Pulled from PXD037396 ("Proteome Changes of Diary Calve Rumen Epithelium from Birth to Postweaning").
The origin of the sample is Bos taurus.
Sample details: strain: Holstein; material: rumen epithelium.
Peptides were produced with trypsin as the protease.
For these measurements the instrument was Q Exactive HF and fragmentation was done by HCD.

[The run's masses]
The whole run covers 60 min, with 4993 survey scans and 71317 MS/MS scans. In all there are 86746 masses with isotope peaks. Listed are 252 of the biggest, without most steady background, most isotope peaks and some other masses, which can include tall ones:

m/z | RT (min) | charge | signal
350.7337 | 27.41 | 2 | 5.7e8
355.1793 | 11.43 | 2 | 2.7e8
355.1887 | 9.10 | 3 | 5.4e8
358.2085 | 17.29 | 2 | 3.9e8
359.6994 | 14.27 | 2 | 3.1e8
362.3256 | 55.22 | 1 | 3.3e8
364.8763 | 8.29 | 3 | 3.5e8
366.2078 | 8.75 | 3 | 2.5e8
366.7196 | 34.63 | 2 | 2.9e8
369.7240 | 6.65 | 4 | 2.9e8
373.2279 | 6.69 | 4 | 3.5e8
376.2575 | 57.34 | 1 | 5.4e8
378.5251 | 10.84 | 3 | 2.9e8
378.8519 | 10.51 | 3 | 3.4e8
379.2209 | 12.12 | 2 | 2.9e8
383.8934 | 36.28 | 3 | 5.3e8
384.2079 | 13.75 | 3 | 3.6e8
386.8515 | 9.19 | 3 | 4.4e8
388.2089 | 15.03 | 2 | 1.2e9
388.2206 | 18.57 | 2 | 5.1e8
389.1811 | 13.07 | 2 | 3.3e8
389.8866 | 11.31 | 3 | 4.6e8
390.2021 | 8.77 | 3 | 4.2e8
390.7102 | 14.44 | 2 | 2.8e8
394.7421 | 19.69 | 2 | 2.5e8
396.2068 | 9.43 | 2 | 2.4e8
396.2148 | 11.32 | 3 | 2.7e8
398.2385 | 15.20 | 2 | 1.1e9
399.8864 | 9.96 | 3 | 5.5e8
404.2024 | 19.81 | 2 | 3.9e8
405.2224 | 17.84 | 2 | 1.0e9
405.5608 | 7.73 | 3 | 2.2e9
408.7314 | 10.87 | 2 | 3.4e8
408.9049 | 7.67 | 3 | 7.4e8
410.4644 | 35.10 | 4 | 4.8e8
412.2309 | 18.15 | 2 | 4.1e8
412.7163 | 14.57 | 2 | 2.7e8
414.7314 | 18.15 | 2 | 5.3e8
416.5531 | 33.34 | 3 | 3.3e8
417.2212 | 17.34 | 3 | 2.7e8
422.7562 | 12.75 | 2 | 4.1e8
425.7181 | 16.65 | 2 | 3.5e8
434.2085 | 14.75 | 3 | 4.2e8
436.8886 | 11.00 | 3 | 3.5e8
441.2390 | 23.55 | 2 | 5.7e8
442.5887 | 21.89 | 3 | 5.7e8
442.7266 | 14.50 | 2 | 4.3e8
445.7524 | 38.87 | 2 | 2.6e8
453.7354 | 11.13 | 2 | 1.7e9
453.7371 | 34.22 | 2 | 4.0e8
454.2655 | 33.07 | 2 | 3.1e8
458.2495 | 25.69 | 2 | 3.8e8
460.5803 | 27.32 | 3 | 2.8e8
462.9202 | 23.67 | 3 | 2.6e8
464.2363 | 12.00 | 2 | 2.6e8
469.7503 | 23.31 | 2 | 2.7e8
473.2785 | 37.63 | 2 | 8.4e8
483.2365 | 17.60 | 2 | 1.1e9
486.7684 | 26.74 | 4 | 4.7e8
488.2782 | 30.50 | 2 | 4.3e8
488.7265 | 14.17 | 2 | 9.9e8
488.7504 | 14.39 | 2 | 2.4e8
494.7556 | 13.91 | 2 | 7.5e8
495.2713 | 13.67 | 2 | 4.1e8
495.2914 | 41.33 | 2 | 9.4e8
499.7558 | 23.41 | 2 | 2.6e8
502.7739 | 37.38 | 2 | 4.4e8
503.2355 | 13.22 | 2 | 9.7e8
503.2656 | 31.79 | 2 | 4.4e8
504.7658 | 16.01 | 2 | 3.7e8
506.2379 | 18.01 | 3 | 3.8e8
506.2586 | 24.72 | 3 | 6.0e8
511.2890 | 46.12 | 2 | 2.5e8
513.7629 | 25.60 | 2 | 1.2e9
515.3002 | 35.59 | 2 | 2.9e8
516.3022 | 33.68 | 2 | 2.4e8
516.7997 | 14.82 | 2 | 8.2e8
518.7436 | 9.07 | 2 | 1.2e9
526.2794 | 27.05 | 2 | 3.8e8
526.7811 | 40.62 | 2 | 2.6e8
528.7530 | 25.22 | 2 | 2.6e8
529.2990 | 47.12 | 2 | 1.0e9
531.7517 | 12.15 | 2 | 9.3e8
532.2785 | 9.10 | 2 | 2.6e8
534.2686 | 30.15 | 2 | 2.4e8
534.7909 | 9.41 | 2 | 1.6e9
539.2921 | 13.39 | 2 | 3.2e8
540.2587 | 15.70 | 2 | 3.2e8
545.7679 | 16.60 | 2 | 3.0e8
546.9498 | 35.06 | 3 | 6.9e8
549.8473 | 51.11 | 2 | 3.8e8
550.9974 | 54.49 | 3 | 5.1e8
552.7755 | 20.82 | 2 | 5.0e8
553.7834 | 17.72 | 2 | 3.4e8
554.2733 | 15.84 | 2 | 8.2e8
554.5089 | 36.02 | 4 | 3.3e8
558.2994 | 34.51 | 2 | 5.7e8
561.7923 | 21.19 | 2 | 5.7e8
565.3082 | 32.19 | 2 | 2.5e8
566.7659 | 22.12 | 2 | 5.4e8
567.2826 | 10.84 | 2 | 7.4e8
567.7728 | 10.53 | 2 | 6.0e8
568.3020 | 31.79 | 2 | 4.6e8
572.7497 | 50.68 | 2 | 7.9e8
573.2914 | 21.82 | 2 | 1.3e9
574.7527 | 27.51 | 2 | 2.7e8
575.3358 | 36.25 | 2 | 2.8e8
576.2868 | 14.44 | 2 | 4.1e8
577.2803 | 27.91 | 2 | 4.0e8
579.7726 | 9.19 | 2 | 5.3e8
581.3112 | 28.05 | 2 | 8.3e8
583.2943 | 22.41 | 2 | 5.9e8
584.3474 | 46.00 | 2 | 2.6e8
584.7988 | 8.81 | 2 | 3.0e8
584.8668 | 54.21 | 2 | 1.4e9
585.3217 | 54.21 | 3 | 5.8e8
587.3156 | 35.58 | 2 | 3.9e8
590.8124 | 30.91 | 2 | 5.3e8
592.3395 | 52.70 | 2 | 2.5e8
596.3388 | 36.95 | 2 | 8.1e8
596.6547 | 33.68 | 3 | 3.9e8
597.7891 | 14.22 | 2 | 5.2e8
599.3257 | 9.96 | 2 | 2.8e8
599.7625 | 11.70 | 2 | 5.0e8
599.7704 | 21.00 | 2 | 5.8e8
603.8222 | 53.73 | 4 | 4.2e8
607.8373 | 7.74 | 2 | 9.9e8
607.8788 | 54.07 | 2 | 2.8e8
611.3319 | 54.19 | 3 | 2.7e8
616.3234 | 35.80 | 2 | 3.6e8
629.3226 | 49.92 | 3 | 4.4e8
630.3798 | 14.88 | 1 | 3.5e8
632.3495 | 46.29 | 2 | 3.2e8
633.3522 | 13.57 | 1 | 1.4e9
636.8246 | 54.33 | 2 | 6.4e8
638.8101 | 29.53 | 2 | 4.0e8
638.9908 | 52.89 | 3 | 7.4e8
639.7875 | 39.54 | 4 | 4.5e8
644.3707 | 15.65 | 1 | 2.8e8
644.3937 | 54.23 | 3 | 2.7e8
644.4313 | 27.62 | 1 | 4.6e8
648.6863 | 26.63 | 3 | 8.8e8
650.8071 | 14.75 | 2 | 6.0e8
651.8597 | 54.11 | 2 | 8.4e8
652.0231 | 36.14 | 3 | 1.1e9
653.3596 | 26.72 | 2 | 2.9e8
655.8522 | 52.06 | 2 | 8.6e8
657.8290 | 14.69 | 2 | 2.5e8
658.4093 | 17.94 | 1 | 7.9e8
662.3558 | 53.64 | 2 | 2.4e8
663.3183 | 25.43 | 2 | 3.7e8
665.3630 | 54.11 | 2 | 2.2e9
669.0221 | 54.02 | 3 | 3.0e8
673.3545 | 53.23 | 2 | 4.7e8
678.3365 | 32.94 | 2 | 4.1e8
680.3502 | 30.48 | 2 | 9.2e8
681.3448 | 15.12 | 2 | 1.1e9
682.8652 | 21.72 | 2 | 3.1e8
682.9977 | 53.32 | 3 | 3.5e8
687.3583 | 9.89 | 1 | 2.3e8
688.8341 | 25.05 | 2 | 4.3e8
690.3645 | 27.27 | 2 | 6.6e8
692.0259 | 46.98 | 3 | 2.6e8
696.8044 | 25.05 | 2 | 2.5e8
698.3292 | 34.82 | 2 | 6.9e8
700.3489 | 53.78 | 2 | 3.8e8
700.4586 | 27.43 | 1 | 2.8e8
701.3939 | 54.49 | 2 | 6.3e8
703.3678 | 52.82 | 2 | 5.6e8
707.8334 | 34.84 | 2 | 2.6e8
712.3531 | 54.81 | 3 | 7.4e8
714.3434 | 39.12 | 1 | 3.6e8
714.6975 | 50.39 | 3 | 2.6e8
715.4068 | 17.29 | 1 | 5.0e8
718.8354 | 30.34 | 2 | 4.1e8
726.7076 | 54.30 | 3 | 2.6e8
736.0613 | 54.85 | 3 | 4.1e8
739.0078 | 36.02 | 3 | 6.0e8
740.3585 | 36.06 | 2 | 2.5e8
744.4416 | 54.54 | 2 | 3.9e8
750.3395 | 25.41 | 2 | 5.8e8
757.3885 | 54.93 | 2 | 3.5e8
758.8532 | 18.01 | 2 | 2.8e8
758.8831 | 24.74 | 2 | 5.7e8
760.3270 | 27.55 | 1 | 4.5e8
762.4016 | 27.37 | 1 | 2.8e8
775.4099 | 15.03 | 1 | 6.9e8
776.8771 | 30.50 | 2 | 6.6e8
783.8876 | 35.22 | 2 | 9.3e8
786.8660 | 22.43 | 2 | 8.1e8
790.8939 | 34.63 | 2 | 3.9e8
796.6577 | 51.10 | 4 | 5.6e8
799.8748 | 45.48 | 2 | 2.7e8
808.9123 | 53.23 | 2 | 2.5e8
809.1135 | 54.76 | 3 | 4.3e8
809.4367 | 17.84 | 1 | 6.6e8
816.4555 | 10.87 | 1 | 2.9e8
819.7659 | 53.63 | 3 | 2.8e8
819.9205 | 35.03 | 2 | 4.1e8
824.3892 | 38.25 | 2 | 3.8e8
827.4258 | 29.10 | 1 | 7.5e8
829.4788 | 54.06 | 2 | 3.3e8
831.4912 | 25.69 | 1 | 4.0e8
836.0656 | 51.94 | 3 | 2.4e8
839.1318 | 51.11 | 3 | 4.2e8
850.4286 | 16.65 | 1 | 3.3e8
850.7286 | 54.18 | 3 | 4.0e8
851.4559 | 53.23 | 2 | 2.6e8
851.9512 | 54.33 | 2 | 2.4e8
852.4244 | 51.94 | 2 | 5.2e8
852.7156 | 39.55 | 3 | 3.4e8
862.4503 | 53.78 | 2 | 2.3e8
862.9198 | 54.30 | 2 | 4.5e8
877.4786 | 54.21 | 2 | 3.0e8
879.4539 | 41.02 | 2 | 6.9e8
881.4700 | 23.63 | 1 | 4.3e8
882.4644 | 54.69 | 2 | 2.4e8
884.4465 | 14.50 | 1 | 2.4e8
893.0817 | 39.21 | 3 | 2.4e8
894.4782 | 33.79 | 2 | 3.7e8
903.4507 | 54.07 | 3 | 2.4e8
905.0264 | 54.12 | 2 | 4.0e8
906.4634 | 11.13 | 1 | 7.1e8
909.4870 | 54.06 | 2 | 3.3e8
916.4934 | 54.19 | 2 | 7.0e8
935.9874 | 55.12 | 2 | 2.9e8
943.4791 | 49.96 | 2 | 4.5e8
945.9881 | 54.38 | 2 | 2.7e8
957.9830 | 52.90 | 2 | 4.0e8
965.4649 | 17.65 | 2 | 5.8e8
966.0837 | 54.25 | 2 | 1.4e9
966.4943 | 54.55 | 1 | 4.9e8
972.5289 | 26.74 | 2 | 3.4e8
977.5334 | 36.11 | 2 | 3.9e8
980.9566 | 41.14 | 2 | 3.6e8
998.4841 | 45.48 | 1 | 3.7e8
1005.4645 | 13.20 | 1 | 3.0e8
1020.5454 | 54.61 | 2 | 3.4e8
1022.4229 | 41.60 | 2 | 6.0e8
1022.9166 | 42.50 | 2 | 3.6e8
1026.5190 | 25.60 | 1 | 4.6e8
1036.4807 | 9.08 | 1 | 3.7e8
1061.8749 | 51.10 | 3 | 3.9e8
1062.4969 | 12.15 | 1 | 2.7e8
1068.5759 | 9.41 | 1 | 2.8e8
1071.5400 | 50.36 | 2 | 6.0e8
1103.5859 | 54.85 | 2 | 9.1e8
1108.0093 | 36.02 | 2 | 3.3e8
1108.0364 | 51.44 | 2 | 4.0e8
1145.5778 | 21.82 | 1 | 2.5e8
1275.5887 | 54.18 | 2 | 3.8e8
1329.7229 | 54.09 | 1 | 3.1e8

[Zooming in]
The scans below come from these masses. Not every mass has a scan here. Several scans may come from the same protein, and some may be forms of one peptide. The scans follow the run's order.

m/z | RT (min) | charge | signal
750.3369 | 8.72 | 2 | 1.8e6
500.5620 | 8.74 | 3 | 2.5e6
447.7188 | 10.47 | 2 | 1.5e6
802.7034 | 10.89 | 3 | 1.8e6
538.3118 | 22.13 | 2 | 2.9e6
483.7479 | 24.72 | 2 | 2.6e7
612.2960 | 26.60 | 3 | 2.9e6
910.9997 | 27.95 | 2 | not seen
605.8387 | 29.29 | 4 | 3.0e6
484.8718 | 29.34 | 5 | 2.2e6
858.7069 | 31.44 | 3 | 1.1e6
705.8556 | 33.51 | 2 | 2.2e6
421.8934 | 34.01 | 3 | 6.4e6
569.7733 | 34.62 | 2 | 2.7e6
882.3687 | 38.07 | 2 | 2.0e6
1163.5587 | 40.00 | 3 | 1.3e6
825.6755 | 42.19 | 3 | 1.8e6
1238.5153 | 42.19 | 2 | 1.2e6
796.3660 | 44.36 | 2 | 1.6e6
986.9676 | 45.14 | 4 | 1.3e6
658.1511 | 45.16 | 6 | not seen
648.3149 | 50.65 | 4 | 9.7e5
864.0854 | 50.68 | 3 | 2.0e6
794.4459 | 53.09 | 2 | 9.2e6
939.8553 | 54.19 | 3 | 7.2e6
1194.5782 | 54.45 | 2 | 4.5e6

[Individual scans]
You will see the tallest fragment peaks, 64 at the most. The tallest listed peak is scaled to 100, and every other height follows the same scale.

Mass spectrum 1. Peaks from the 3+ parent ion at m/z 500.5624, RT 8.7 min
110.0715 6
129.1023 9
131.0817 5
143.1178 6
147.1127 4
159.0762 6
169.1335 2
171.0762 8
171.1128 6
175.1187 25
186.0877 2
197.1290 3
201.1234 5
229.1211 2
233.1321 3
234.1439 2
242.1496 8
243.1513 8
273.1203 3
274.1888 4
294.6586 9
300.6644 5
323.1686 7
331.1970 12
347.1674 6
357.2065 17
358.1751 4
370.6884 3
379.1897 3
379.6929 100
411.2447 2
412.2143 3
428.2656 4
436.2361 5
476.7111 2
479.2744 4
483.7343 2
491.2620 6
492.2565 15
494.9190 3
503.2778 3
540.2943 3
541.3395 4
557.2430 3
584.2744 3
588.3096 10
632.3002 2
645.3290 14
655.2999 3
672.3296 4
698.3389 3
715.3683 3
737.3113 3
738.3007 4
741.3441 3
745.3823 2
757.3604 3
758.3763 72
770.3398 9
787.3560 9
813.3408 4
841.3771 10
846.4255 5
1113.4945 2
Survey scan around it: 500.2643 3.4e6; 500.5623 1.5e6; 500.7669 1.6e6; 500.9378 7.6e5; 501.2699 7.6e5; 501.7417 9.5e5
Matched peaks: [(175.1187, "y1"), (274.1888, "y2"), (411.2447, "y3"), (540.2943, "y4"), (770.3398, "y6"), (841.3771, "y7"), (1113.4945, "y10"), (557.2430, "y10²⁺"), (159.0762, "b2"), (476.7111, "y8-NH3²⁺"), (131.0817, "a2"), (110.0715, "imm(H)")]
Call: SAVESGQADDEHVR (99%)
Protein: Polypyrimidine tract-binding protein 3 (LOC534155, A0AAA9T1Y3)

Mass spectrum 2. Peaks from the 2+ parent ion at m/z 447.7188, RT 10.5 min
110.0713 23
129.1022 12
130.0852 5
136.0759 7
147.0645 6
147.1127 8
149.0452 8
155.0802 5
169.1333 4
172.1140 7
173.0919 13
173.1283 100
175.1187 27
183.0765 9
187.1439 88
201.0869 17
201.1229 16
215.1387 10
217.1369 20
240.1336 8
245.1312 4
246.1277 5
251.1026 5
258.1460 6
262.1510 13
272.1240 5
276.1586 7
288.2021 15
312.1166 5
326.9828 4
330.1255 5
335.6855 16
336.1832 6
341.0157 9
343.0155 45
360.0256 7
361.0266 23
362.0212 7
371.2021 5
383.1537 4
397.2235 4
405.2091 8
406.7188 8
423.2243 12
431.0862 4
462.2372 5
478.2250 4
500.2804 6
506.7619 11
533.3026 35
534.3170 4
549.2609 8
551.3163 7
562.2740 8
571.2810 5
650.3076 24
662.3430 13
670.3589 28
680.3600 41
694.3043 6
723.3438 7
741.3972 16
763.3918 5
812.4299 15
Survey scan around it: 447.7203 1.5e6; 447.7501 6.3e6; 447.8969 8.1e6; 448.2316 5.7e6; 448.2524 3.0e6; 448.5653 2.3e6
Matched peaks: [(175.1187, "y1"), (262.1510, "y2"), (478.2250, "y4"), (549.2609, "y5"), (650.3076, "y6"), (763.3918, "y7"), (245.1312, "b2"), (217.1369, "a2")]
Call: MLTASESR (90%)
Protein: Transmembrane protein 79 (TMEM79, Q5E9U3)

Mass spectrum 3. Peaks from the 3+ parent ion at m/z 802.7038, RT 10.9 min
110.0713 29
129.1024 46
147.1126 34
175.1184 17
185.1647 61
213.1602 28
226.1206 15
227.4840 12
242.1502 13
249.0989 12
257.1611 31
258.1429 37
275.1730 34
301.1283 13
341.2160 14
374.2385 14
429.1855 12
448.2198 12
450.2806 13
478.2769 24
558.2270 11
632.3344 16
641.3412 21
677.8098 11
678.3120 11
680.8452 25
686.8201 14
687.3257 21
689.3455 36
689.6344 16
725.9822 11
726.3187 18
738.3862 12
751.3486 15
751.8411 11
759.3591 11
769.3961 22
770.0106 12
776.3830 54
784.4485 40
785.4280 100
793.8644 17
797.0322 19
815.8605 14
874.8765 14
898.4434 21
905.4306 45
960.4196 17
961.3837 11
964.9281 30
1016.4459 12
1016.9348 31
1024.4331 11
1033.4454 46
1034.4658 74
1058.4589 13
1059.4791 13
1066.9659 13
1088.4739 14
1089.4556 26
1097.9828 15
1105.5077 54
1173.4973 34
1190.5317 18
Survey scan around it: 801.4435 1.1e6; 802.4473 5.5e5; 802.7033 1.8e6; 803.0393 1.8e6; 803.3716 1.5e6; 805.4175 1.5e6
Matched peaks: [(147.1126, "y1"), (275.1730, "y2"), (374.2385, "y3"), (632.3344, "y6"), (689.3455, "y7"), (776.3830, "y8"), (905.4306, "y9"), (1034.4658, "y10"), (1105.5077, "y11"), (964.9281, "y17²⁺"), (1033.4454, "y18²⁺"), (213.1602, "b2"), (341.2160, "b3"), (478.2769, "b4"), (641.3412, "b5"), (769.3961, "b6"), (898.4434, "b7"), (1058.4589, "b8"), (1173.4973, "b9"), (686.8201, "b11²⁺"), (751.3486, "b12²⁺"), (815.8605, "b13²⁺"), (1016.9348, "b18²⁺"), (129.1024, "y1-H2O"), (257.1611, "y2-H2O"), (258.1429, "y2-NH3"), (759.3591, "y8-NH3"), (1016.4459, "y10-H2O"), (1088.4739, "y11-NH3"), (874.8765, "y16-NH3²⁺"), (1024.4331, "y18-H2O²⁺"), (677.8098, "b11-H2O²⁺"), (678.3120, "b11-NH3²⁺"), (185.1647, "a2"), (450.2806, "a4"), (797.0322, "p-NH3³⁺"), (242.1502, "int. LQ"), (301.1283, "int. HY"), (429.1855, "int. QHY"), (558.2270, "int. HYQE"), (110.0713, "imm(H)"), (687.3257, "b11²⁺ iso1")]
Call: VLQHYQEC[Carbamidomethyl]DKAEESGSGNVQK (99%)
Protein: Mitochondrial carrier homolog 2 (MTCH2, Q9N285)

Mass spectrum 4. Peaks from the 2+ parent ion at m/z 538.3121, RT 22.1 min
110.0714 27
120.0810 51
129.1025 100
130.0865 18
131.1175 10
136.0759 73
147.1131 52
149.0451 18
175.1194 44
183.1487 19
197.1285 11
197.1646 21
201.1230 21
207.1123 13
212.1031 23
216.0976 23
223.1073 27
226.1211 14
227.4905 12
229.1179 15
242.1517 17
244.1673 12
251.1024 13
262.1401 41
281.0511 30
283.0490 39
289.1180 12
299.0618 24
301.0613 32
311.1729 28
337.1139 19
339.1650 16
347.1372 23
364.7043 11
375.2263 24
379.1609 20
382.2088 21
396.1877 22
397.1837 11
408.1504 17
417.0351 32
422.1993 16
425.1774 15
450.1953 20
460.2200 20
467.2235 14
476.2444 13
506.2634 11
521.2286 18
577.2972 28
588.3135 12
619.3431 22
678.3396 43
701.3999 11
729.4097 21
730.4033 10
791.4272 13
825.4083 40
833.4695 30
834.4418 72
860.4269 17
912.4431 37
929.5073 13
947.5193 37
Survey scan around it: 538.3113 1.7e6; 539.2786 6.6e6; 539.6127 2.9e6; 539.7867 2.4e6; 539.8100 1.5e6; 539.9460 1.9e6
Matched peaks: [(147.1131, "y1"), (262.1401, "y2"), (375.2263, "y3"), (619.3431, "y5"), (834.4418, "y7"), (947.5193, "y8"), (588.3135, "b5"), (701.3999, "b6"), (929.5073, "b8"), (129.1025, "y1-H2O"), (130.0865, "y1-NH3"), (729.4097, "y6-H2O"), (347.1372, "int. SQM"), (460.2200, "int. LSQM")]
Call: KLSQMILDK (99%)
Protein: 26S proteasome non-ATPase regulatory subunit 11 (PSMD11, Q2KI42)

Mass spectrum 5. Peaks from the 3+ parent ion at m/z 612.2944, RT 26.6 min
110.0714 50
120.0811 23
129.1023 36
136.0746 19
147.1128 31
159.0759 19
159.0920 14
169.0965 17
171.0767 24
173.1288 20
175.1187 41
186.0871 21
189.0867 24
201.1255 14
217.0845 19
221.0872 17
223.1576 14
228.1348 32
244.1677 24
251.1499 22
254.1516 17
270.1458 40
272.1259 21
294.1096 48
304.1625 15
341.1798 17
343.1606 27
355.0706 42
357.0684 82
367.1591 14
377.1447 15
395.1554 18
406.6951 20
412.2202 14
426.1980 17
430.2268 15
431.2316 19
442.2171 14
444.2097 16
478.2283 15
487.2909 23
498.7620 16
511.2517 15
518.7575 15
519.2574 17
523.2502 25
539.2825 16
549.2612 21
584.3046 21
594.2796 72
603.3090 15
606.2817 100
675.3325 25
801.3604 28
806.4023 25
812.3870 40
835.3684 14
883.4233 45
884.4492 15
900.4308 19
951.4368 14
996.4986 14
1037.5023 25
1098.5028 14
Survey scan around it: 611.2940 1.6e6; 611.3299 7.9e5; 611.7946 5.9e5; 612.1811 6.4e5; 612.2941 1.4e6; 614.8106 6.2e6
Matched peaks: [(175.1187, "y1"), (478.2283, "y4"), (549.2612, "y5"), (606.2817, "y6"), (806.4023, "y8"), (801.3604, "b7"), (900.4308, "b8"), (539.2825, "b5-H2O"), (270.1458, "b5-H2O²⁺"), (1098.5028, "b10-H2O")]
Call: KLEGEDEVESLGAESSR (90%)
Protein: Transmembrane protein 79 (TMEM79, Q5E9U3)

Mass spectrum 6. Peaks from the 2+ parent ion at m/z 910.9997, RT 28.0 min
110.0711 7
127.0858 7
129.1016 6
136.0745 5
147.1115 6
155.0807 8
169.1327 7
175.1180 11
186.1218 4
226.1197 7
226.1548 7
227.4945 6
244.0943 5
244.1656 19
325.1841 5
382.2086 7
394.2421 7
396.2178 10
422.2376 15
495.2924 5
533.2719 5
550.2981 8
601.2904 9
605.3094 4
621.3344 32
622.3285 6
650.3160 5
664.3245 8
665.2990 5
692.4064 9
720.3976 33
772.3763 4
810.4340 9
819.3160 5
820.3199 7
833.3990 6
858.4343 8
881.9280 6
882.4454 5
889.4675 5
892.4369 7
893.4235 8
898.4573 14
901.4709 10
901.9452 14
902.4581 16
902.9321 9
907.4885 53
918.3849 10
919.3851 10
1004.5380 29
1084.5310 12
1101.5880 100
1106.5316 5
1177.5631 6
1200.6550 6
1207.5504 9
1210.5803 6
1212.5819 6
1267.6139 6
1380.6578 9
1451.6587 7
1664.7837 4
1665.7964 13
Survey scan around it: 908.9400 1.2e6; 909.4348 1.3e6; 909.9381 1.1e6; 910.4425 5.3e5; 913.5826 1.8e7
Matched peaks: [(147.1115, "y1"), (244.1656, "y2"), (810.4340, "y8"), (907.4885, "y9"), (1004.5380, "y10"), (1101.5880, "y11"), (1200.6550, "y12"), (226.1197, "b3"), (422.2376, "b5"), (550.2981, "b6"), (621.3344, "b7"), (720.3976, "b8"), (129.1016, "y1-H2O"), (226.1548, "y2-H2O"), (889.4675, "y9-H2O"), (533.2719, "b6-NH3"), (394.2421, "a5"), (692.4064, "a8"), (127.0858, "int. GP-CO"), (155.0807, "int. GP"), (325.1841, "int. PVQ"), (382.2086, "int. GPVQ"), (495.2924, "int. PVQAV")]
Call: PAGPVQAVPPPPPAATEPK (99%)
Protein: Splicing factor 3A subunit 1 (SF3A1, A2VDN6)

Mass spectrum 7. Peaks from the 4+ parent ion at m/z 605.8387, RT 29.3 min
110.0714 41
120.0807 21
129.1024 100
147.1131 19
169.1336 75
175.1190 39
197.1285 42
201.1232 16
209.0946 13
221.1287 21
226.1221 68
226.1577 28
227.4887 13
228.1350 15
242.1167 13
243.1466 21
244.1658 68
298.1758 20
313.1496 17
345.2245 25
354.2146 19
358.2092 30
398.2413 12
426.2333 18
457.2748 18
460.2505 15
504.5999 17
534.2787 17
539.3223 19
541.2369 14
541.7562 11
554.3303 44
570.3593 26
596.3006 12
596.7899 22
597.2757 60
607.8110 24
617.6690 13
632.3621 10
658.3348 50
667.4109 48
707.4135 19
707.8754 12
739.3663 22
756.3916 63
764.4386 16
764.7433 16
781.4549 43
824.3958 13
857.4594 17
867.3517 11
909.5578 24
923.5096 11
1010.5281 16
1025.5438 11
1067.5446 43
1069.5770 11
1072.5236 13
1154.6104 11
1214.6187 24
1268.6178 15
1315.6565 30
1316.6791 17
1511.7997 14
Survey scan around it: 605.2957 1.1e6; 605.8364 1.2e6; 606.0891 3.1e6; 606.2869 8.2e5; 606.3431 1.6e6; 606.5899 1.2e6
Matched peaks: [(147.1131, "y1"), (244.1658, "y2"), (358.2092, "y3"), (457.2748, "y4"), (570.3593, "y5"), (707.4135, "y6"), (354.2146, "y6²⁺"), (923.5096, "y8"), (1010.5281, "y9"), (1067.5446, "y10"), (534.2787, "y10²⁺"), (1214.6187, "y11"), (607.8110, "y11²⁺"), (1315.6565, "y12"), (658.3348, "y12²⁺"), (707.8754, "y13²⁺"), (1511.7997, "y14"), (756.3916, "y14²⁺"), (504.5999, "y14³⁺"), (1069.5770, "y20²⁺"), (764.7433, "y22³⁺"), (226.1577, "b2"), (221.1287, "b5²⁺"), (554.3303, "b6"), (667.4109, "b7"), (781.4549, "b8"), (909.5578, "b9"), (857.4594, "b17²⁺"), (617.6690, "b18³⁺"), (129.1024, "y1-H2O"), (764.4386, "b8-NH3"), (169.1336, "int. PV-CO"), (197.1285, "int. PV"), (201.1232, "int. VT"), (228.1350, "int. LN"), (243.1466, "int. NK"), (298.1758, "int. PVT"), (313.1496, "int. PGSA"), (426.2333, "int. PGSAL"), (539.3223, "int. PGSALL"), (110.0714, "imm(H)"), (120.0807, "imm(F)")]
Call: KPGSALLNKPVTFGSSEHLVNPK (99%)
Protein: E3 ubiquitin/ISG15 ligase TRIM25 (TRIM25, A6QLA8)

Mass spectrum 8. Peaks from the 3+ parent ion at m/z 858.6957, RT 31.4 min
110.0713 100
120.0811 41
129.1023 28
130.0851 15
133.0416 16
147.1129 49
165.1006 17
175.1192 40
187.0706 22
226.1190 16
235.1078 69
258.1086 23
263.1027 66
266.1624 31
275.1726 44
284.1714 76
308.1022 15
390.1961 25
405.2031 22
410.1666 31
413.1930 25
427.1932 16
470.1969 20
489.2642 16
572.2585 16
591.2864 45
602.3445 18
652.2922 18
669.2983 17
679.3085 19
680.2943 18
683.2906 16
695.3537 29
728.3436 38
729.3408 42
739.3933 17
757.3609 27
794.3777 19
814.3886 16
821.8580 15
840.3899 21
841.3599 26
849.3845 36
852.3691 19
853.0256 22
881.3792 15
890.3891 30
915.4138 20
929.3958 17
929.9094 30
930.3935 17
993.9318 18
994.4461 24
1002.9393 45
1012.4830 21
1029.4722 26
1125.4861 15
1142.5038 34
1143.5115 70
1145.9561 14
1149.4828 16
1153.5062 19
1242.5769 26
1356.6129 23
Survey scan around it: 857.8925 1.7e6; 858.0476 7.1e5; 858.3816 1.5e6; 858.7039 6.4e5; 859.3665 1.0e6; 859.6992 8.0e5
Matched peaks: [(147.1129, "y1"), (284.1714, "y2"), (757.3609, "y6"), (1153.5062, "y9"), (821.8580, "y13²⁺"), (890.3891, "y14²⁺"), (1002.9393, "y16²⁺"), (263.1027, "b2"), (410.1666, "b3"), (1145.9561, "b18²⁺"), (129.1023, "y1-H2O"), (130.0851, "y1-NH3"), (266.1624, "y2-H2O"), (881.3792, "y14-H2O²⁺"), (993.9318, "y16-H2O²⁺"), (994.4461, "y16-NH3²⁺"), (235.1078, "a2"), (853.0256, "p-NH3³⁺"), (110.0713, "imm(H)"), (120.0811, "imm(F)"), (133.0416, "imm(C(cam))")]
Call: DFFC[Carbamidomethyl]PQHSEC[Carbamidomethyl]IC[Carbamidomethyl]HVC[Carbamidomethyl]VVDHK (90%)
Protein: E3 ubiquitin/ISG15 ligase TRIM25 (TRIM25, A6QLA8)
Looks chimeric with: ADATNVNNWHWTER (2+), giving y1 175.1192, b2 187.0706, b3 258.1086, y4 591.2864, y5 728.3436, y8 1142.5038

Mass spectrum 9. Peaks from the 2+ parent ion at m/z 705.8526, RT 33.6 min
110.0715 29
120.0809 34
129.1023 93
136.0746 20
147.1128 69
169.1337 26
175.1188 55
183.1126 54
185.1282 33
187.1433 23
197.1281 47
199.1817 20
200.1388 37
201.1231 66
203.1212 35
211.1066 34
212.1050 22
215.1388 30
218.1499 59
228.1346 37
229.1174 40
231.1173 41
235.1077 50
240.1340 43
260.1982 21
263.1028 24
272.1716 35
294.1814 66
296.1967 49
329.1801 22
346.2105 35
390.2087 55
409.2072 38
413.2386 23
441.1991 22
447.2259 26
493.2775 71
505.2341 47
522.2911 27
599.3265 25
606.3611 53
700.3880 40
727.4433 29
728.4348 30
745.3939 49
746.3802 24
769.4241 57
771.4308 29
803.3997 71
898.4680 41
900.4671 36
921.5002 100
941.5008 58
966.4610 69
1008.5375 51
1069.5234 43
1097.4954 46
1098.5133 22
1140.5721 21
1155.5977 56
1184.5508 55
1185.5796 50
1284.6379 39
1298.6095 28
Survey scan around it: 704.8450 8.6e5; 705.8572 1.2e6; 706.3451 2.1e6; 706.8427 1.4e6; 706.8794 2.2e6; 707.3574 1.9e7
Matched peaks: [(175.1188, "y1"), (390.2087, "y4"), (505.2341, "y5"), (746.3802, "y7"), (803.3997, "y8"), (966.4610, "y9"), (1097.4954, "y10"), (215.1388, "b2"), (197.1281, "b2-H2O"), (296.1967, "b3-H2O"), (187.1433, "a2"), (136.0746, "imm(Y)")]
Call: LTVMYGQIN[Deamidated]GASR (99%)
Protein: E3 ubiquitin/ISG15 ligase TRIM25 (TRIM25, A6QLA8)

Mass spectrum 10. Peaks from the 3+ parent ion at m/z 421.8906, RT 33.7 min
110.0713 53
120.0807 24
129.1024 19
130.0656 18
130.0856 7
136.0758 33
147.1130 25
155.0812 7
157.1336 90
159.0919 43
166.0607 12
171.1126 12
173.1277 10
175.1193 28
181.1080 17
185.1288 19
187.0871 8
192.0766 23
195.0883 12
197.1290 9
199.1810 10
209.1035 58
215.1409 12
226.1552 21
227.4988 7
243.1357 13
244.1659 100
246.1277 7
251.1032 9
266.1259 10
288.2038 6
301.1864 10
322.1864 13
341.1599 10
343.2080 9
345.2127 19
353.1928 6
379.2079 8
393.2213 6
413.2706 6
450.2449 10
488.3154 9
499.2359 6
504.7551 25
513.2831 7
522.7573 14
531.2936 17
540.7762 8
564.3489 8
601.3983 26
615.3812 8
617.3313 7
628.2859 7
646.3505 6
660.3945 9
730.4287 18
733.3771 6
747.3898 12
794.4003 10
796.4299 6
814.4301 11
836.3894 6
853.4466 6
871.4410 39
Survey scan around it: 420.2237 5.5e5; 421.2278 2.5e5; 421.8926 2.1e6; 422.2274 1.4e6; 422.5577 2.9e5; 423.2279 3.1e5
Matched peaks: [(147.1130, "y1"), (244.1659, "y2"), (345.2127, "y3"), (531.2936, "y4"), (814.4301, "y6"), (871.4410, "y7"), (504.7551, "y8²⁺"), (185.1288, "b2"), (393.2213, "b4"), (450.2449, "b5"), (733.3771, "b7"), (129.1024, "y1-H2O"), (130.0856, "y1-NH3"), (226.1552, "y2-H2O"), (513.2831, "y4-H2O"), (853.4466, "y7-H2O"), (157.1336, "a2"), (155.0812, "int. GP"), (181.1080, "int. AH-CO"), (195.0883, "int. HG"), (209.1035, "int. AH"), (266.1259, "int. AHG"), (322.1864, "int. LAH"), (341.1599, "int. GPW"), (379.2079, "int. LAHG"), (110.0713, "imm(H)"), (159.0919, "imm(W)")]
Call: ALAHGPWWTPK (99%)
Protein: 1-phosphatidylinositol 4,5-bisphosphate phosphodiesterase delta-1 (PLCD1, P10895)

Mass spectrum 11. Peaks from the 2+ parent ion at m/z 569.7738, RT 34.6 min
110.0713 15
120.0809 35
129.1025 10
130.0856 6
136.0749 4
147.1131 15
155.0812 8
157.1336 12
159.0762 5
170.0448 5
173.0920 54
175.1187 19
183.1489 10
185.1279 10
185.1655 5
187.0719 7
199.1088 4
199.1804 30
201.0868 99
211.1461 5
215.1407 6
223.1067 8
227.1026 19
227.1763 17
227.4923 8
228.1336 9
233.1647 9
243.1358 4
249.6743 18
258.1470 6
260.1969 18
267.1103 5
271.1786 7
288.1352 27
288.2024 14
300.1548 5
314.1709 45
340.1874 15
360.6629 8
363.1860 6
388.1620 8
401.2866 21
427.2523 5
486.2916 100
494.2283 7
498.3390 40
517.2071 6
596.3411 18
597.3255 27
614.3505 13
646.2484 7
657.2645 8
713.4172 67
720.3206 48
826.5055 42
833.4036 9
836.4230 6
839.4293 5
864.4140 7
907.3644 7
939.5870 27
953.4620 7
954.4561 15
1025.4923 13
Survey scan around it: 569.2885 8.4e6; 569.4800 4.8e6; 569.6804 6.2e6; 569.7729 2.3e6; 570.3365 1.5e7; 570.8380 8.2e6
Matched peaks: [(147.1131, "y1"), (363.1860, "y3"), (494.2283, "y4"), (720.3206, "y6"), (360.6629, "y6²⁺"), (833.4036, "y7"), (159.0762, "b2"), (129.1025, "y1-H2O"), (130.0856, "y1-NH3"), (258.1470, "y2-H2O"), (288.1352, "b3-H2O"), (120.0809, "imm(F)")]
Call: GTFLPEMSEK (99%)
Protein: NADH dehydrogenase [ubiquinone] 1 alpha subcomplex subunit 10, mitochondrial (NDUFA10, P34942)
Looks chimeric with: AELIVQPELK (2+), giving b2 201.0868, y2 260.1969, b3 314.1709, b4 427.2523, y4 486.2916, y5 614.3505, y6 713.4172, y7 826.5055, y8 939.5870

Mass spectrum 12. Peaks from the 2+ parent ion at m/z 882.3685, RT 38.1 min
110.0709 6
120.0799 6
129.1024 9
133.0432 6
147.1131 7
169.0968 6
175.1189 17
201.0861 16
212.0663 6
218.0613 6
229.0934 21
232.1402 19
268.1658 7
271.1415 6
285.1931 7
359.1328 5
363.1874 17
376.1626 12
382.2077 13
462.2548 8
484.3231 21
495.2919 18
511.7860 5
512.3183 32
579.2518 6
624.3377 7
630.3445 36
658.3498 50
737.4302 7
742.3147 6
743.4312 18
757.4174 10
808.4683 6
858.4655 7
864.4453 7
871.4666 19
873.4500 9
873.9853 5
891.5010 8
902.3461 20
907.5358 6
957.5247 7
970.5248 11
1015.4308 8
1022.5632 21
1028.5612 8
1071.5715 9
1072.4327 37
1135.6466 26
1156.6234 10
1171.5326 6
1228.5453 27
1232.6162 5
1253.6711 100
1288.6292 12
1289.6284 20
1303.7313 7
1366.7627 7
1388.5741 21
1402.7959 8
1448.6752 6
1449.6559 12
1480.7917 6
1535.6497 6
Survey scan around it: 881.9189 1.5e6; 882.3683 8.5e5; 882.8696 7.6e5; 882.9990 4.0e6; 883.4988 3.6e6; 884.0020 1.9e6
Matched peaks: [(175.1189, "y1"), (579.2518, "y5"), (742.3147, "y6"), (902.3461, "y7"), (1015.4308, "y8"), (1171.5326, "y10"), (1228.5453, "y11"), (1388.5741, "y12"), (1535.6497, "y13"), (229.0934, "b2"), (376.1626, "b3"), (212.0663, "b2-NH3"), (359.1328, "b3-NH3"), (120.0799, "imm(F)"), (133.0432, "imm(C(cam))")]
Call: NNFC[Carbamidomethyl]GVGIC[Carbamidomethyl]YGSMER (99%)
Protein: E3 ubiquitin/ISG15 ligase TRIM25 (TRIM25, A6QLA8)
Looks chimeric with: KGVNLPGAAVDLPAVSEK (2+), giving y1 147.1131, b3 285.1931, y3 363.1874, y4 462.2548, b5 512.3183, y6 630.3445, b8 737.4302, y7 743.4312, b9 808.4683, b10 907.5358, y9 957.5247, b11 1022.5632, y10 1028.5612, b12 1135.6466, y12 1156.6234, y13 1253.6711, b14 1303.7313, y14 1366.7627, b15 1402.7959, y15 1480.7917

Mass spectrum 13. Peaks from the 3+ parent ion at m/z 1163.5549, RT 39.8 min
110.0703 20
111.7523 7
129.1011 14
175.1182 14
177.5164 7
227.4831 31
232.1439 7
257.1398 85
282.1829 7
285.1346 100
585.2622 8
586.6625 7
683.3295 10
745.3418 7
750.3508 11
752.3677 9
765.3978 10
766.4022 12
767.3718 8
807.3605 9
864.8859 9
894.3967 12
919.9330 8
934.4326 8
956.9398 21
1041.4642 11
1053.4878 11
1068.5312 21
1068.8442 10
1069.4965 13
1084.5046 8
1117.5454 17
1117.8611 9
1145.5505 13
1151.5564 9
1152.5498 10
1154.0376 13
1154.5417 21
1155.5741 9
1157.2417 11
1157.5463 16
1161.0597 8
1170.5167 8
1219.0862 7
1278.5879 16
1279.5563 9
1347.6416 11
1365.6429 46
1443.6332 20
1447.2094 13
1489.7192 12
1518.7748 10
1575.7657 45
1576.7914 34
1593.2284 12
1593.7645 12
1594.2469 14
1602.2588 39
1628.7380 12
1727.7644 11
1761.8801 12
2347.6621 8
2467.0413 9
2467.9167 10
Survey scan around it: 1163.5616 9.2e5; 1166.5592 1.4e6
Matched peaks: [(750.3508, "y6"), (807.3605, "y7"), (894.3967, "y8"), (1041.4642, "y9"), (585.2622, "y10²⁺"), (1365.6429, "y12"), (683.3295, "y12²⁺"), (1575.7657, "y14"), (1602.2588, "y30²⁺"), (285.1346, "b2"), (752.3677, "b7"), (1151.5564, "b10"), (1727.7644, "b16"), (956.9398, "b18²⁺"), (129.1011, "y1-H2O"), (1347.6416, "y12-H2O"), (1593.7645, "y30-NH3²⁺"), (1053.4878, "b20-NH3²⁺"), (257.1398, "a2"), (1157.5463, "p-NH3³⁺"), (110.0703, "imm(H)"), (1152.5498, "b10 iso1")]
Call: HFPEAGIHYVDSTTGDGKPLPVQFSGNC[Carbamidomethyl]SLEK picked at isotope +1 (85%)
Protein: NADH dehydrogenase [ubiquinone] 1 alpha subcomplex subunit 10, mitochondrial (NDUFA10, P34942)

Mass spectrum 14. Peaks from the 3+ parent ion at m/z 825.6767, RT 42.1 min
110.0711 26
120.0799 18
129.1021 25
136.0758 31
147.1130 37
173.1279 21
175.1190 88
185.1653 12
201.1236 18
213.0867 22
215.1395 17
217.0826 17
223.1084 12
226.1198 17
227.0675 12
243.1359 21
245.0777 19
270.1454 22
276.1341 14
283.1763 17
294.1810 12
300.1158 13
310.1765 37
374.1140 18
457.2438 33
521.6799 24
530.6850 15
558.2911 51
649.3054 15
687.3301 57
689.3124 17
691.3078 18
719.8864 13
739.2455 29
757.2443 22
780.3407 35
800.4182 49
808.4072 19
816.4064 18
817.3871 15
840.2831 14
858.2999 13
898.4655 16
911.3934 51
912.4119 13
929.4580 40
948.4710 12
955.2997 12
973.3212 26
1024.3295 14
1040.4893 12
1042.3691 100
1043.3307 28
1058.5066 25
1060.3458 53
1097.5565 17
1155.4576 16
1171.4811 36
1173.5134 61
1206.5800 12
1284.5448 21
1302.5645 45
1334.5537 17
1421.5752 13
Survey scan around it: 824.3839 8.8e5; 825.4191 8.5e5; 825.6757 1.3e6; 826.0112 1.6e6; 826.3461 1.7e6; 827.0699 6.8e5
Matched peaks: [(147.1130, "y1"), (310.1765, "y2"), (457.2438, "y3"), (558.2911, "y4"), (687.3301, "y5"), (800.4182, "y6"), (929.4580, "y7"), (1058.5066, "y8"), (1173.5134, "y9"), (1302.5645, "y10"), (757.2443, "b6"), (858.2999, "b7"), (973.3212, "b8"), (1060.3458, "b9"), (530.6850, "b9²⁺"), (129.1021, "y1-H2O"), (1040.4893, "y8-H2O"), (1284.5448, "y10-H2O"), (739.2455, "b6-H2O"), (840.2831, "b7-H2O"), (1042.3691, "b9-H2O"), (1043.3307, "b9-NH3"), (521.6799, "b9-H2O²⁺"), (173.1279, "int. SL-CO"), (201.1236, "int. SL"), (217.0826, "int. TD"), (227.0675, "int. ED-H2O"), (245.0777, "int. ED"), (110.0711, "imm(H)"), (120.0799, "imm(F)"), (136.0758, "imm(Y)")]
Call: EC[Carbamidomethyl]DHSQTDSLEDEEIETFYK (99%)
Protein: 1-phosphatidylinositol 4,5-bisphosphate phosphodiesterase delta-1 (PLCD1, P10895)

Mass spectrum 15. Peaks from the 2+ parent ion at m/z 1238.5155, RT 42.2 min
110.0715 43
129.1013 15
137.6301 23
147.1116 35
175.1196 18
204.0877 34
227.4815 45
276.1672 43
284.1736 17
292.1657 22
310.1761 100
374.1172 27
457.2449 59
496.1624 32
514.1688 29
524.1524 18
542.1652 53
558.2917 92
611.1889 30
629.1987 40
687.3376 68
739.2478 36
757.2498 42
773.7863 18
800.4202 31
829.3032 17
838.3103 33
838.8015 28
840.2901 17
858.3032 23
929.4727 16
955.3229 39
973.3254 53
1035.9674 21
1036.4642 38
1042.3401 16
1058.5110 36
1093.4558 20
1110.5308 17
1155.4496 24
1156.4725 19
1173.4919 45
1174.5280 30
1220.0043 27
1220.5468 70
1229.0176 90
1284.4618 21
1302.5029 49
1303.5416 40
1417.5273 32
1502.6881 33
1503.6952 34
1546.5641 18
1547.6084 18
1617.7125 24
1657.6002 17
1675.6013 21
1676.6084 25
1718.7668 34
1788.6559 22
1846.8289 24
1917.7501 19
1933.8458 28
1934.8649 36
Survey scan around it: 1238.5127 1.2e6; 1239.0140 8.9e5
Matched peaks: [(147.1116, "y1"), (310.1761, "y2"), (457.2449, "y3"), (558.2917, "y4"), (687.3376, "y5"), (800.4202, "y6"), (929.4727, "y7"), (1058.5110, "y8"), (1502.6881, "y12"), (1617.7125, "y13"), (1718.7668, "y14"), (1846.8289, "y15"), (1933.8458, "y16"), (1035.9674, "y17²⁺"), (1093.4558, "y18²⁺"), (1173.4919, "y19²⁺"), (542.1652, "b4"), (629.1987, "b5"), (757.2498, "b6"), (858.3032, "b7"), (973.3254, "b8"), (1302.5029, "b11"), (1417.5273, "b12"), (1546.5641, "b13"), (773.7863, "b13²⁺"), (1675.6013, "b14"), (838.3103, "b14²⁺"), (1788.6559, "b15"), (1917.7501, "b16"), (129.1013, "y1-H2O"), (292.1657, "y2-H2O"), (524.1524, "b4-H2O"), (611.1889, "b5-H2O"), (739.2478, "b6-H2O"), (840.2901, "b7-H2O"), (955.3229, "b8-H2O"), (1042.3401, "b9-H2O"), (1155.4496, "b10-H2O"), (1284.4618, "b11-H2O"), (1657.6002, "b14-H2O"), (829.3032, "b14-H2O²⁺"), (514.1688, "a4"), (1229.0176, "p-H2O²⁺"), (374.1172, "int. EDE"), (110.0715, "imm(H)"), (1036.4642, "y17²⁺ iso1"), (1503.6952, "y12 iso1"), (1676.6084, "b14 iso1"), (1934.8649, "y16 iso1")]
Call: EC[Carbamidomethyl]DHSQTDSLEDEEIETFYK picked at isotope +1 (99%)
Protein: 1-phosphatidylinositol 4,5-bisphosphate phosphodiesterase delta-1 (PLCD1, P10895)

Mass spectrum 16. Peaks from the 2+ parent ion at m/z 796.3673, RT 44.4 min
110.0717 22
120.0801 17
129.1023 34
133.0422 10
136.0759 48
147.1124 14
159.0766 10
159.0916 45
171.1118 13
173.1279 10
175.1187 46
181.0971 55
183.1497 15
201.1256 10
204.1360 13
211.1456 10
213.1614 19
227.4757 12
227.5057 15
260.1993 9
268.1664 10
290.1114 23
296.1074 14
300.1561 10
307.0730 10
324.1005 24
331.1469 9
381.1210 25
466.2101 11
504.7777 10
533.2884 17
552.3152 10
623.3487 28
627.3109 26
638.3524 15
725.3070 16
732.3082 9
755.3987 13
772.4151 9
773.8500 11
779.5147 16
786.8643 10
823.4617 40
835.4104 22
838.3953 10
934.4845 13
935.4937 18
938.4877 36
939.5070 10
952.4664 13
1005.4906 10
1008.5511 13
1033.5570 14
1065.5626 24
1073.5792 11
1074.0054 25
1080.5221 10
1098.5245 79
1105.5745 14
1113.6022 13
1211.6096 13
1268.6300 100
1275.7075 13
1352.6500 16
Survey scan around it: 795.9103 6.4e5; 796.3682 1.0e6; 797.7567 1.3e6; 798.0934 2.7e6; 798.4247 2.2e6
Matched peaks: [(175.1187, "y1"), (552.3152, "y4"), (623.3487, "y5"), (823.4617, "y7"), (938.4877, "y8"), (1098.5245, "y9"), (1211.6096, "y10"), (1268.6300, "y11"), (324.1005, "b2"), (381.1210, "b3"), (1080.5221, "y9-H2O"), (296.1074, "a2"), (133.0422, "imm(C(cam))"), (136.0759, "imm(Y)")]
Call: YC[Carbamidomethyl]GLC[Carbamidomethyl]DSIATIYR (99%)
Protein: Mitochondrial carrier homolog 2 (MTCH2, Q9N285)
Looks chimeric with: LGEWAVVTGSTDGIGK (2+), giving y1 147.1124, b2 171.1118, y2 204.1360, b3 300.1561, y9 835.4104, y10 934.4845, y11 1033.5570

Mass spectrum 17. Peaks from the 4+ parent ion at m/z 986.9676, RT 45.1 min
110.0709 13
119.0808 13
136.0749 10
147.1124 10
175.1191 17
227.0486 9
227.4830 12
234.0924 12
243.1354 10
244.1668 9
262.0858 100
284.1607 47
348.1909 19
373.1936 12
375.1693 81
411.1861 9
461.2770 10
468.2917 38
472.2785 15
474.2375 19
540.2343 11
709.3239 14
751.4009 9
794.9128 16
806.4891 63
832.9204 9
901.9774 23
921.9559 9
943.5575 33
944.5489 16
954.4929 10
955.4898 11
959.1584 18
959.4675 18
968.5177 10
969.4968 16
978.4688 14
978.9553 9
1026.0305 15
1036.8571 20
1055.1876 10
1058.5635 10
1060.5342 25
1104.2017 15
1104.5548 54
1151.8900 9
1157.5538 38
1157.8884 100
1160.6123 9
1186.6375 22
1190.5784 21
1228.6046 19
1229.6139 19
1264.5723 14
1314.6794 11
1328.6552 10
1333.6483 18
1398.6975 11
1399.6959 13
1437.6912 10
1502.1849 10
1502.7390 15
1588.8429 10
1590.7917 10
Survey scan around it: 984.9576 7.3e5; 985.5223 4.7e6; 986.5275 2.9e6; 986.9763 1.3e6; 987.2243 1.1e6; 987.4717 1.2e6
Matched peaks: [(175.1191, "y1"), (468.2917, "y4"), (806.4891, "y7"), (943.5575, "y8"), (472.2785, "y8²⁺"), (1058.5635, "y9"), (1186.6375, "y10"), (751.4009, "y13²⁺"), (1588.8429, "y14"), (794.9128, "y14²⁺"), (1026.0305, "y18²⁺"), (1104.5548, "y19²⁺"), (959.1584, "y24³⁺"), (1590.7917, "y27²⁺"), (1157.8884, "y29³⁺"), (1228.6046, "y31³⁺"), (262.0858, "b2"), (375.1693, "b3"), (474.2375, "b4"), (1502.7390, "y25-H2O²⁺"), (234.0924, "a2"), (373.1936, "int. C[Carbamidomethyl]LV"), (110.0709, "imm(H)")]
Call: TC[Carbamidomethyl]LVC[Carbamidomethyl]MASFC[Carbamidomethyl]QEHLR[Deamidated]PHLDSPAFQDHPLQPPVR (25%); or TC[Carbamidomethyl]LVC[Carbamidomethyl]MASFC[Carbamidomethyl]Q[Deamidated]EHLRPHLDSPAFQDHPLQPPVR (5%); or TC[Carbamidomethyl]LVC[Carbamidomethyl]MASFC[Carbamidomethyl]QEHLRPHLDSPAFQDHPLQPPVR picked at isotope +1 (5%)
Protein: E3 ubiquitin/ISG15 ligase TRIM25 (TRIM25, A6QLA8), if the peptide is right

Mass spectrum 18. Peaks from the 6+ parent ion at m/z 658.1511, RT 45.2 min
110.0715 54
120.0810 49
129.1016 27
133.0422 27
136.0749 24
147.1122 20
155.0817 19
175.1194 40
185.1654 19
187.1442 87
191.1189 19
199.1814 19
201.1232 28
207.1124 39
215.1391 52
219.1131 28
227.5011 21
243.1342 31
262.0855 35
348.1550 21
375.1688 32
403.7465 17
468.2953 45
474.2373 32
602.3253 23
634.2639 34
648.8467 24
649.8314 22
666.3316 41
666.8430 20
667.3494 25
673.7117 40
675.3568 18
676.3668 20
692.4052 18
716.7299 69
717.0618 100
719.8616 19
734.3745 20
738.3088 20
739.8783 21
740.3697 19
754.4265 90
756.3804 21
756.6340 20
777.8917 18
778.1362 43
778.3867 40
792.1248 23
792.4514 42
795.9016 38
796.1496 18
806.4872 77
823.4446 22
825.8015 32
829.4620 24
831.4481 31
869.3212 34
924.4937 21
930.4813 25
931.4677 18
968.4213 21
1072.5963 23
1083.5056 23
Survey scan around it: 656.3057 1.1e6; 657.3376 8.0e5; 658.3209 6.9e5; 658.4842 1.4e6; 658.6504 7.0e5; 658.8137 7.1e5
Matched peaks: [(175.1194, "y1"), (468.2953, "y4"), (806.4872, "y7"), (403.7465, "y7²⁺"), (667.3494, "y11²⁺"), (262.0855, "b2"), (375.1688, "b3"), (474.2373, "b4"), (634.2639, "b5"), (692.4052, "y6-NH3"), (110.0715, "imm(H)"), (120.0810, "imm(F)"), (133.0422, "imm(C(cam))")]
Call: TC[Carbamidomethyl]LVC[Carbamidomethyl]MASFC[Carbamidomethyl]QEHLRPHLDSPAFQDHPLQPPVR (90%)
Protein: E3 ubiquitin/ISG15 ligase TRIM25 (TRIM25, A6QLA8)

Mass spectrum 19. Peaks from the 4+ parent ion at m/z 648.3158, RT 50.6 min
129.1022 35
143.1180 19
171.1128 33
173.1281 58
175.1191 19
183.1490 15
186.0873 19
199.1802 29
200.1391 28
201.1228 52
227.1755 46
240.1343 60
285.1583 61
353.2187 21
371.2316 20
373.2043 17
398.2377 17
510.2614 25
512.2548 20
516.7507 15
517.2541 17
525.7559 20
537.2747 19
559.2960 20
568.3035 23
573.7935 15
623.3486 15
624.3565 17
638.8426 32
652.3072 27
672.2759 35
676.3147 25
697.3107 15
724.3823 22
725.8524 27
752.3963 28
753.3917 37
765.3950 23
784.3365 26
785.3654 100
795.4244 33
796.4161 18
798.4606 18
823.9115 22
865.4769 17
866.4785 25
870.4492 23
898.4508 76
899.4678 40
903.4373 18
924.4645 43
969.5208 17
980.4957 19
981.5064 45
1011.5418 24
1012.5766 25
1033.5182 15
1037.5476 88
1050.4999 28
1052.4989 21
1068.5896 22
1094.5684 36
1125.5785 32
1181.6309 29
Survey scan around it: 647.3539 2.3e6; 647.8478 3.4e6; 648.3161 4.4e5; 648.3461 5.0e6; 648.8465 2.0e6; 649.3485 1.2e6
Matched peaks: [(175.1191, "y1"), (537.2747, "y4"), (697.3107, "y5"), (784.3365, "y6"), (924.4645, "y16²⁺"), (676.3147, "b12²⁺"), (725.8524, "b13²⁺"), (823.9115, "b15-H2O²⁺")]
Call: HFC[Carbamidomethyl]GGALIHPNFVLTAASC[Carbamidomethyl]FQSR (90%)
Protein: Azurocidin (AZU1, A0AAA9RU90)
Looks chimeric with: LSLDIEIATYR (2+), giving b2 201.1228, y4 510.2614, y5 623.3486, y7 865.4769, y8 980.4957

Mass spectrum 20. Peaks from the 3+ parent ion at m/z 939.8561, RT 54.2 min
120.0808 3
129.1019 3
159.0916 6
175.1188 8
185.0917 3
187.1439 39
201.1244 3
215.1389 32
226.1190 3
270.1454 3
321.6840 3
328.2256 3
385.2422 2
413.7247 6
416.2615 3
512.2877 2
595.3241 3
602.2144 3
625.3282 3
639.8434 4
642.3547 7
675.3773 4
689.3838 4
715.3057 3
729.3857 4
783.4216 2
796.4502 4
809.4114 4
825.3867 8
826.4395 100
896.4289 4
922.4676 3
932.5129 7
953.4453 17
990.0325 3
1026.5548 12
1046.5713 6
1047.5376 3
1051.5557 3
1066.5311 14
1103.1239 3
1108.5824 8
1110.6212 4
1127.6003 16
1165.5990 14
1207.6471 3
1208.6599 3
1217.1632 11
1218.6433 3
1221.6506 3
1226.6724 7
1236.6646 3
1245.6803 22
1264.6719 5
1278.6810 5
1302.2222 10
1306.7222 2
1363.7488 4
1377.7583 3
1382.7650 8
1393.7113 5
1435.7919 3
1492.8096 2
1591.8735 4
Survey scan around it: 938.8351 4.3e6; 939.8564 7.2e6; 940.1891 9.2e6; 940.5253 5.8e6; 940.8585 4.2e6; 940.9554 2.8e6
Matched peaks: [(175.1188, "y1"), (416.2615, "y3"), (642.3547, "y5"), (321.6840, "y5²⁺"), (729.3857, "y6"), (826.4395, "y7"), (413.7247, "y7²⁺"), (1026.5548, "y9"), (1127.6003, "y10"), (1226.6724, "y11"), (1382.7650, "y13"), (932.5129, "y17²⁺"), (990.0325, "y18²⁺"), (1046.5713, "y19²⁺"), (1103.1239, "y20²⁺"), (1217.1632, "y22²⁺"), (1245.6803, "y23²⁺"), (1302.2222, "y24²⁺"), (215.1389, "b2"), (328.2256, "b3"), (385.2422, "b4"), (1110.6212, "b10"), (1435.7919, "b13"), (1492.8096, "b14"), (1591.8735, "b15"), (796.4502, "b15²⁺"), (625.3282, "y5-NH3"), (809.4114, "y7-NH3"), (1208.6599, "y11-H2O"), (1236.6646, "y23-H2O²⁺"), (595.3241, "b6-H2O"), (187.1439, "a2"), (185.0917, "int. PS"), (201.1244, "int. VT")]
Call: TLLGPMLLDRPLDGVVTSLPSPEQLR (99%)
Protein: 1-phosphatidylinositol 4,5-bisphosphate phosphodiesterase delta-1 (PLCD1, P10895)

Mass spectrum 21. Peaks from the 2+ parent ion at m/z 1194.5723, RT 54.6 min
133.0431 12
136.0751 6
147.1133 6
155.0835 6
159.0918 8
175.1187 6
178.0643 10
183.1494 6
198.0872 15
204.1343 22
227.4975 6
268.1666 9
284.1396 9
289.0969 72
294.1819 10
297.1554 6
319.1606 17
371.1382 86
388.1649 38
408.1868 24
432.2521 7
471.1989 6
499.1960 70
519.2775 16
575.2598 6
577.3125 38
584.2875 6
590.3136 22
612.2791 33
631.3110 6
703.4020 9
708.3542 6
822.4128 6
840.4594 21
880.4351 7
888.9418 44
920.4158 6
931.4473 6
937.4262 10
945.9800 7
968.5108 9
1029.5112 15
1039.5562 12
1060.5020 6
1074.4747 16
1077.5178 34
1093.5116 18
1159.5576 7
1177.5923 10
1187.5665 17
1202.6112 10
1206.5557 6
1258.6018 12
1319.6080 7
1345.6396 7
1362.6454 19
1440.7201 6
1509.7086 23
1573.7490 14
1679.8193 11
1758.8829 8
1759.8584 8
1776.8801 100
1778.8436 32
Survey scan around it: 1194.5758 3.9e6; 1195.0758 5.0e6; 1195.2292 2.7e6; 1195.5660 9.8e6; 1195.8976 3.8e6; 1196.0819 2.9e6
Matched peaks: [(147.1133, "y1"), (204.1343, "y2"), (319.1606, "y3"), (432.2521, "y4"), (519.2775, "y5"), (590.3136, "y6"), (703.4020, "y7"), (840.4594, "y8"), (968.5108, "y9"), (1039.5562, "y10"), (1202.6112, "y11"), (1362.6454, "y12"), (1509.7086, "y13"), (1679.8193, "y15"), (1776.8801, "y16"), (888.9418, "y16²⁺"), (371.1382, "b3"), (499.1960, "b4"), (612.2791, "b5"), (1345.6396, "y12-NH3"), (1758.8829, "y16-H2O"), (1759.8584, "y16-NH3"), (880.4351, "y16-NH3²⁺"), (471.1989, "a4"), (584.2875, "a5"), (268.1666, "int. LPG"), (289.0969, "int. C[Carbamidomethyl]Q"), (388.1649, "int. VC[Carbamidomethyl]Q"), (133.0431, "imm(C(cam))"), (136.0751, "imm(Y)")]
Call: [Gln->pyro-Glu]-QVC[Carbamidomethyl]QLPGLFC[Carbamidomethyl]YAQHIASIDGK (99%)
Protein: Mitochondrial carrier homolog 2 (MTCH2, Q9N285)

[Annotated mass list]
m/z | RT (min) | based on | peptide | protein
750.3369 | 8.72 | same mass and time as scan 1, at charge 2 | SAVESGQADDEHVR | Polypyrimidine tract-binding protein 3 (A0AAA9T1Y3)
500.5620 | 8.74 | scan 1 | SAVESGQADDEHVR | Polypyrimidine tract-binding protein 3 (A0AAA9T1Y3)
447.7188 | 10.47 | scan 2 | MLTASESR | TMEM79
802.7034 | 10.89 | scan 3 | VLQHYQEC[Carbamidomethyl]DKAEESGSGNVQK | MTCH2
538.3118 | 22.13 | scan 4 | KLSQMILDK | PSMD11
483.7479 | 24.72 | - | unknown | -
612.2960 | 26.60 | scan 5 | KLEGEDEVESLGAESSR | TMEM79
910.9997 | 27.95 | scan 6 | PAGPVQAVPPPPPAATEPK | SF3A1
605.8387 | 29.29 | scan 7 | KPGSALLNKPVTFGSSEHLVNPK | TRIM25
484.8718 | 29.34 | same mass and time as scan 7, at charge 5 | KPGSALLNKPVTFGSSEHLVNPK | TRIM25
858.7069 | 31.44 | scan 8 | DFFC[Carbamidomethyl]PQHSEC[Carbamidomethyl]IC[Carbamidomethyl]HVC[Carbamidomethyl]VVDHK | TRIM25
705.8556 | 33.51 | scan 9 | LTVMYGQIN[Deamidated]GASR | TRIM25
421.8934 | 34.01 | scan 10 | ALAHGPWWTPK | PLCD1
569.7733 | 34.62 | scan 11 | GTFLPEMSEK | NDUFA10
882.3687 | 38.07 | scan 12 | NNFC[Carbamidomethyl]GVGIC[Carbamidomethyl]YGSMER | TRIM25
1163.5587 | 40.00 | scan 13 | HFPEAGIHYVDSTTGDGKPLPVQFSGNC[Carbamidomethyl]SLEK picked at isotope +1 | NDUFA10
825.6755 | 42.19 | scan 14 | EC[Carbamidomethyl]DHSQTDSLEDEEIETFYK | PLCD1
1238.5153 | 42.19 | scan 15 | EC[Carbamidomethyl]DHSQTDSLEDEEIETFYK picked at isotope +1 | PLCD1
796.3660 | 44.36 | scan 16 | YC[Carbamidomethyl]GLC[Carbamidomethyl]DSIATIYR | MTCH2
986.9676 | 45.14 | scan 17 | TC[Carbamidomethyl]LVC[Carbamidomethyl]MASFC[Carbamidomethyl]QEHLR[Deamidated]PHLDSPAFQDHPLQPPVR (only a guess) | TRIM25, if the peptide is right
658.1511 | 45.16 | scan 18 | TC[Carbamidomethyl]LVC[Carbamidomethyl]MASFC[Carbamidomethyl]QEHLRPHLDSPAFQDHPLQPPVR | TRIM25
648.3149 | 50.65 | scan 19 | HFC[Carbamidomethyl]GGALIHPNFVLTAASC[Carbamidomethyl]FQSR | AZU1
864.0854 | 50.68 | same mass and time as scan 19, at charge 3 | HFC[Carbamidomethyl]GGALIHPNFVLTAASC[Carbamidomethyl]FQSR | AZU1
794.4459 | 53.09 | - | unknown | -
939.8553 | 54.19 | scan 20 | TLLGPMLLDRPLDGVVTSLPSPEQLR | PLCD1
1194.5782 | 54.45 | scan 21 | [Gln->pyro-Glu]-QVC[Carbamidomethyl]QLPGLFC[Carbamidomethyl]YAQHIASIDGK | MTCH2

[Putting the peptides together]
- Scans 2 and 5: 2 peptides of Transmembrane protein 79 (TMEM79, Q5E9U3). These scans cover residues 32-48 and 369-376 of its 395 residues.
- Scans 3, 16 and 21: 3 peptides of Mitochondrial carrier homolog 2 (MTCH2, Q9N285). These scans cover residues 47-67, 91-111 and 159-171 of its 303 residues.
- Scans 7, 8, 9, 12 and 18: 5 peptides of E3 ubiquitin/ISG15 ligase TRIM25 (TRIM25, A6QLA8). These scans cover residues 119-151, 166-185, 207-219, 395-417 and 522-536 of its 631 residues. Scan 17 may belong here too.
- Scans 10, 14, 15 and 20: 3 peptides of 1-phosphatidylinositol 4,5-bisphosphate phosphodiesterase delta-1 (PLCD1, P10895). These scans cover residues 187-206, 407-432 and 619-629 of its 756 residues.
- Scans 11 and 13: 2 peptides of NADH dehydrogenase [ubiquinone] 1 alpha subcomplex subunit 10, mitochondrial (NDUFA10, P34942). These scans cover residues 73-104 and 231-240 of its 343 residues.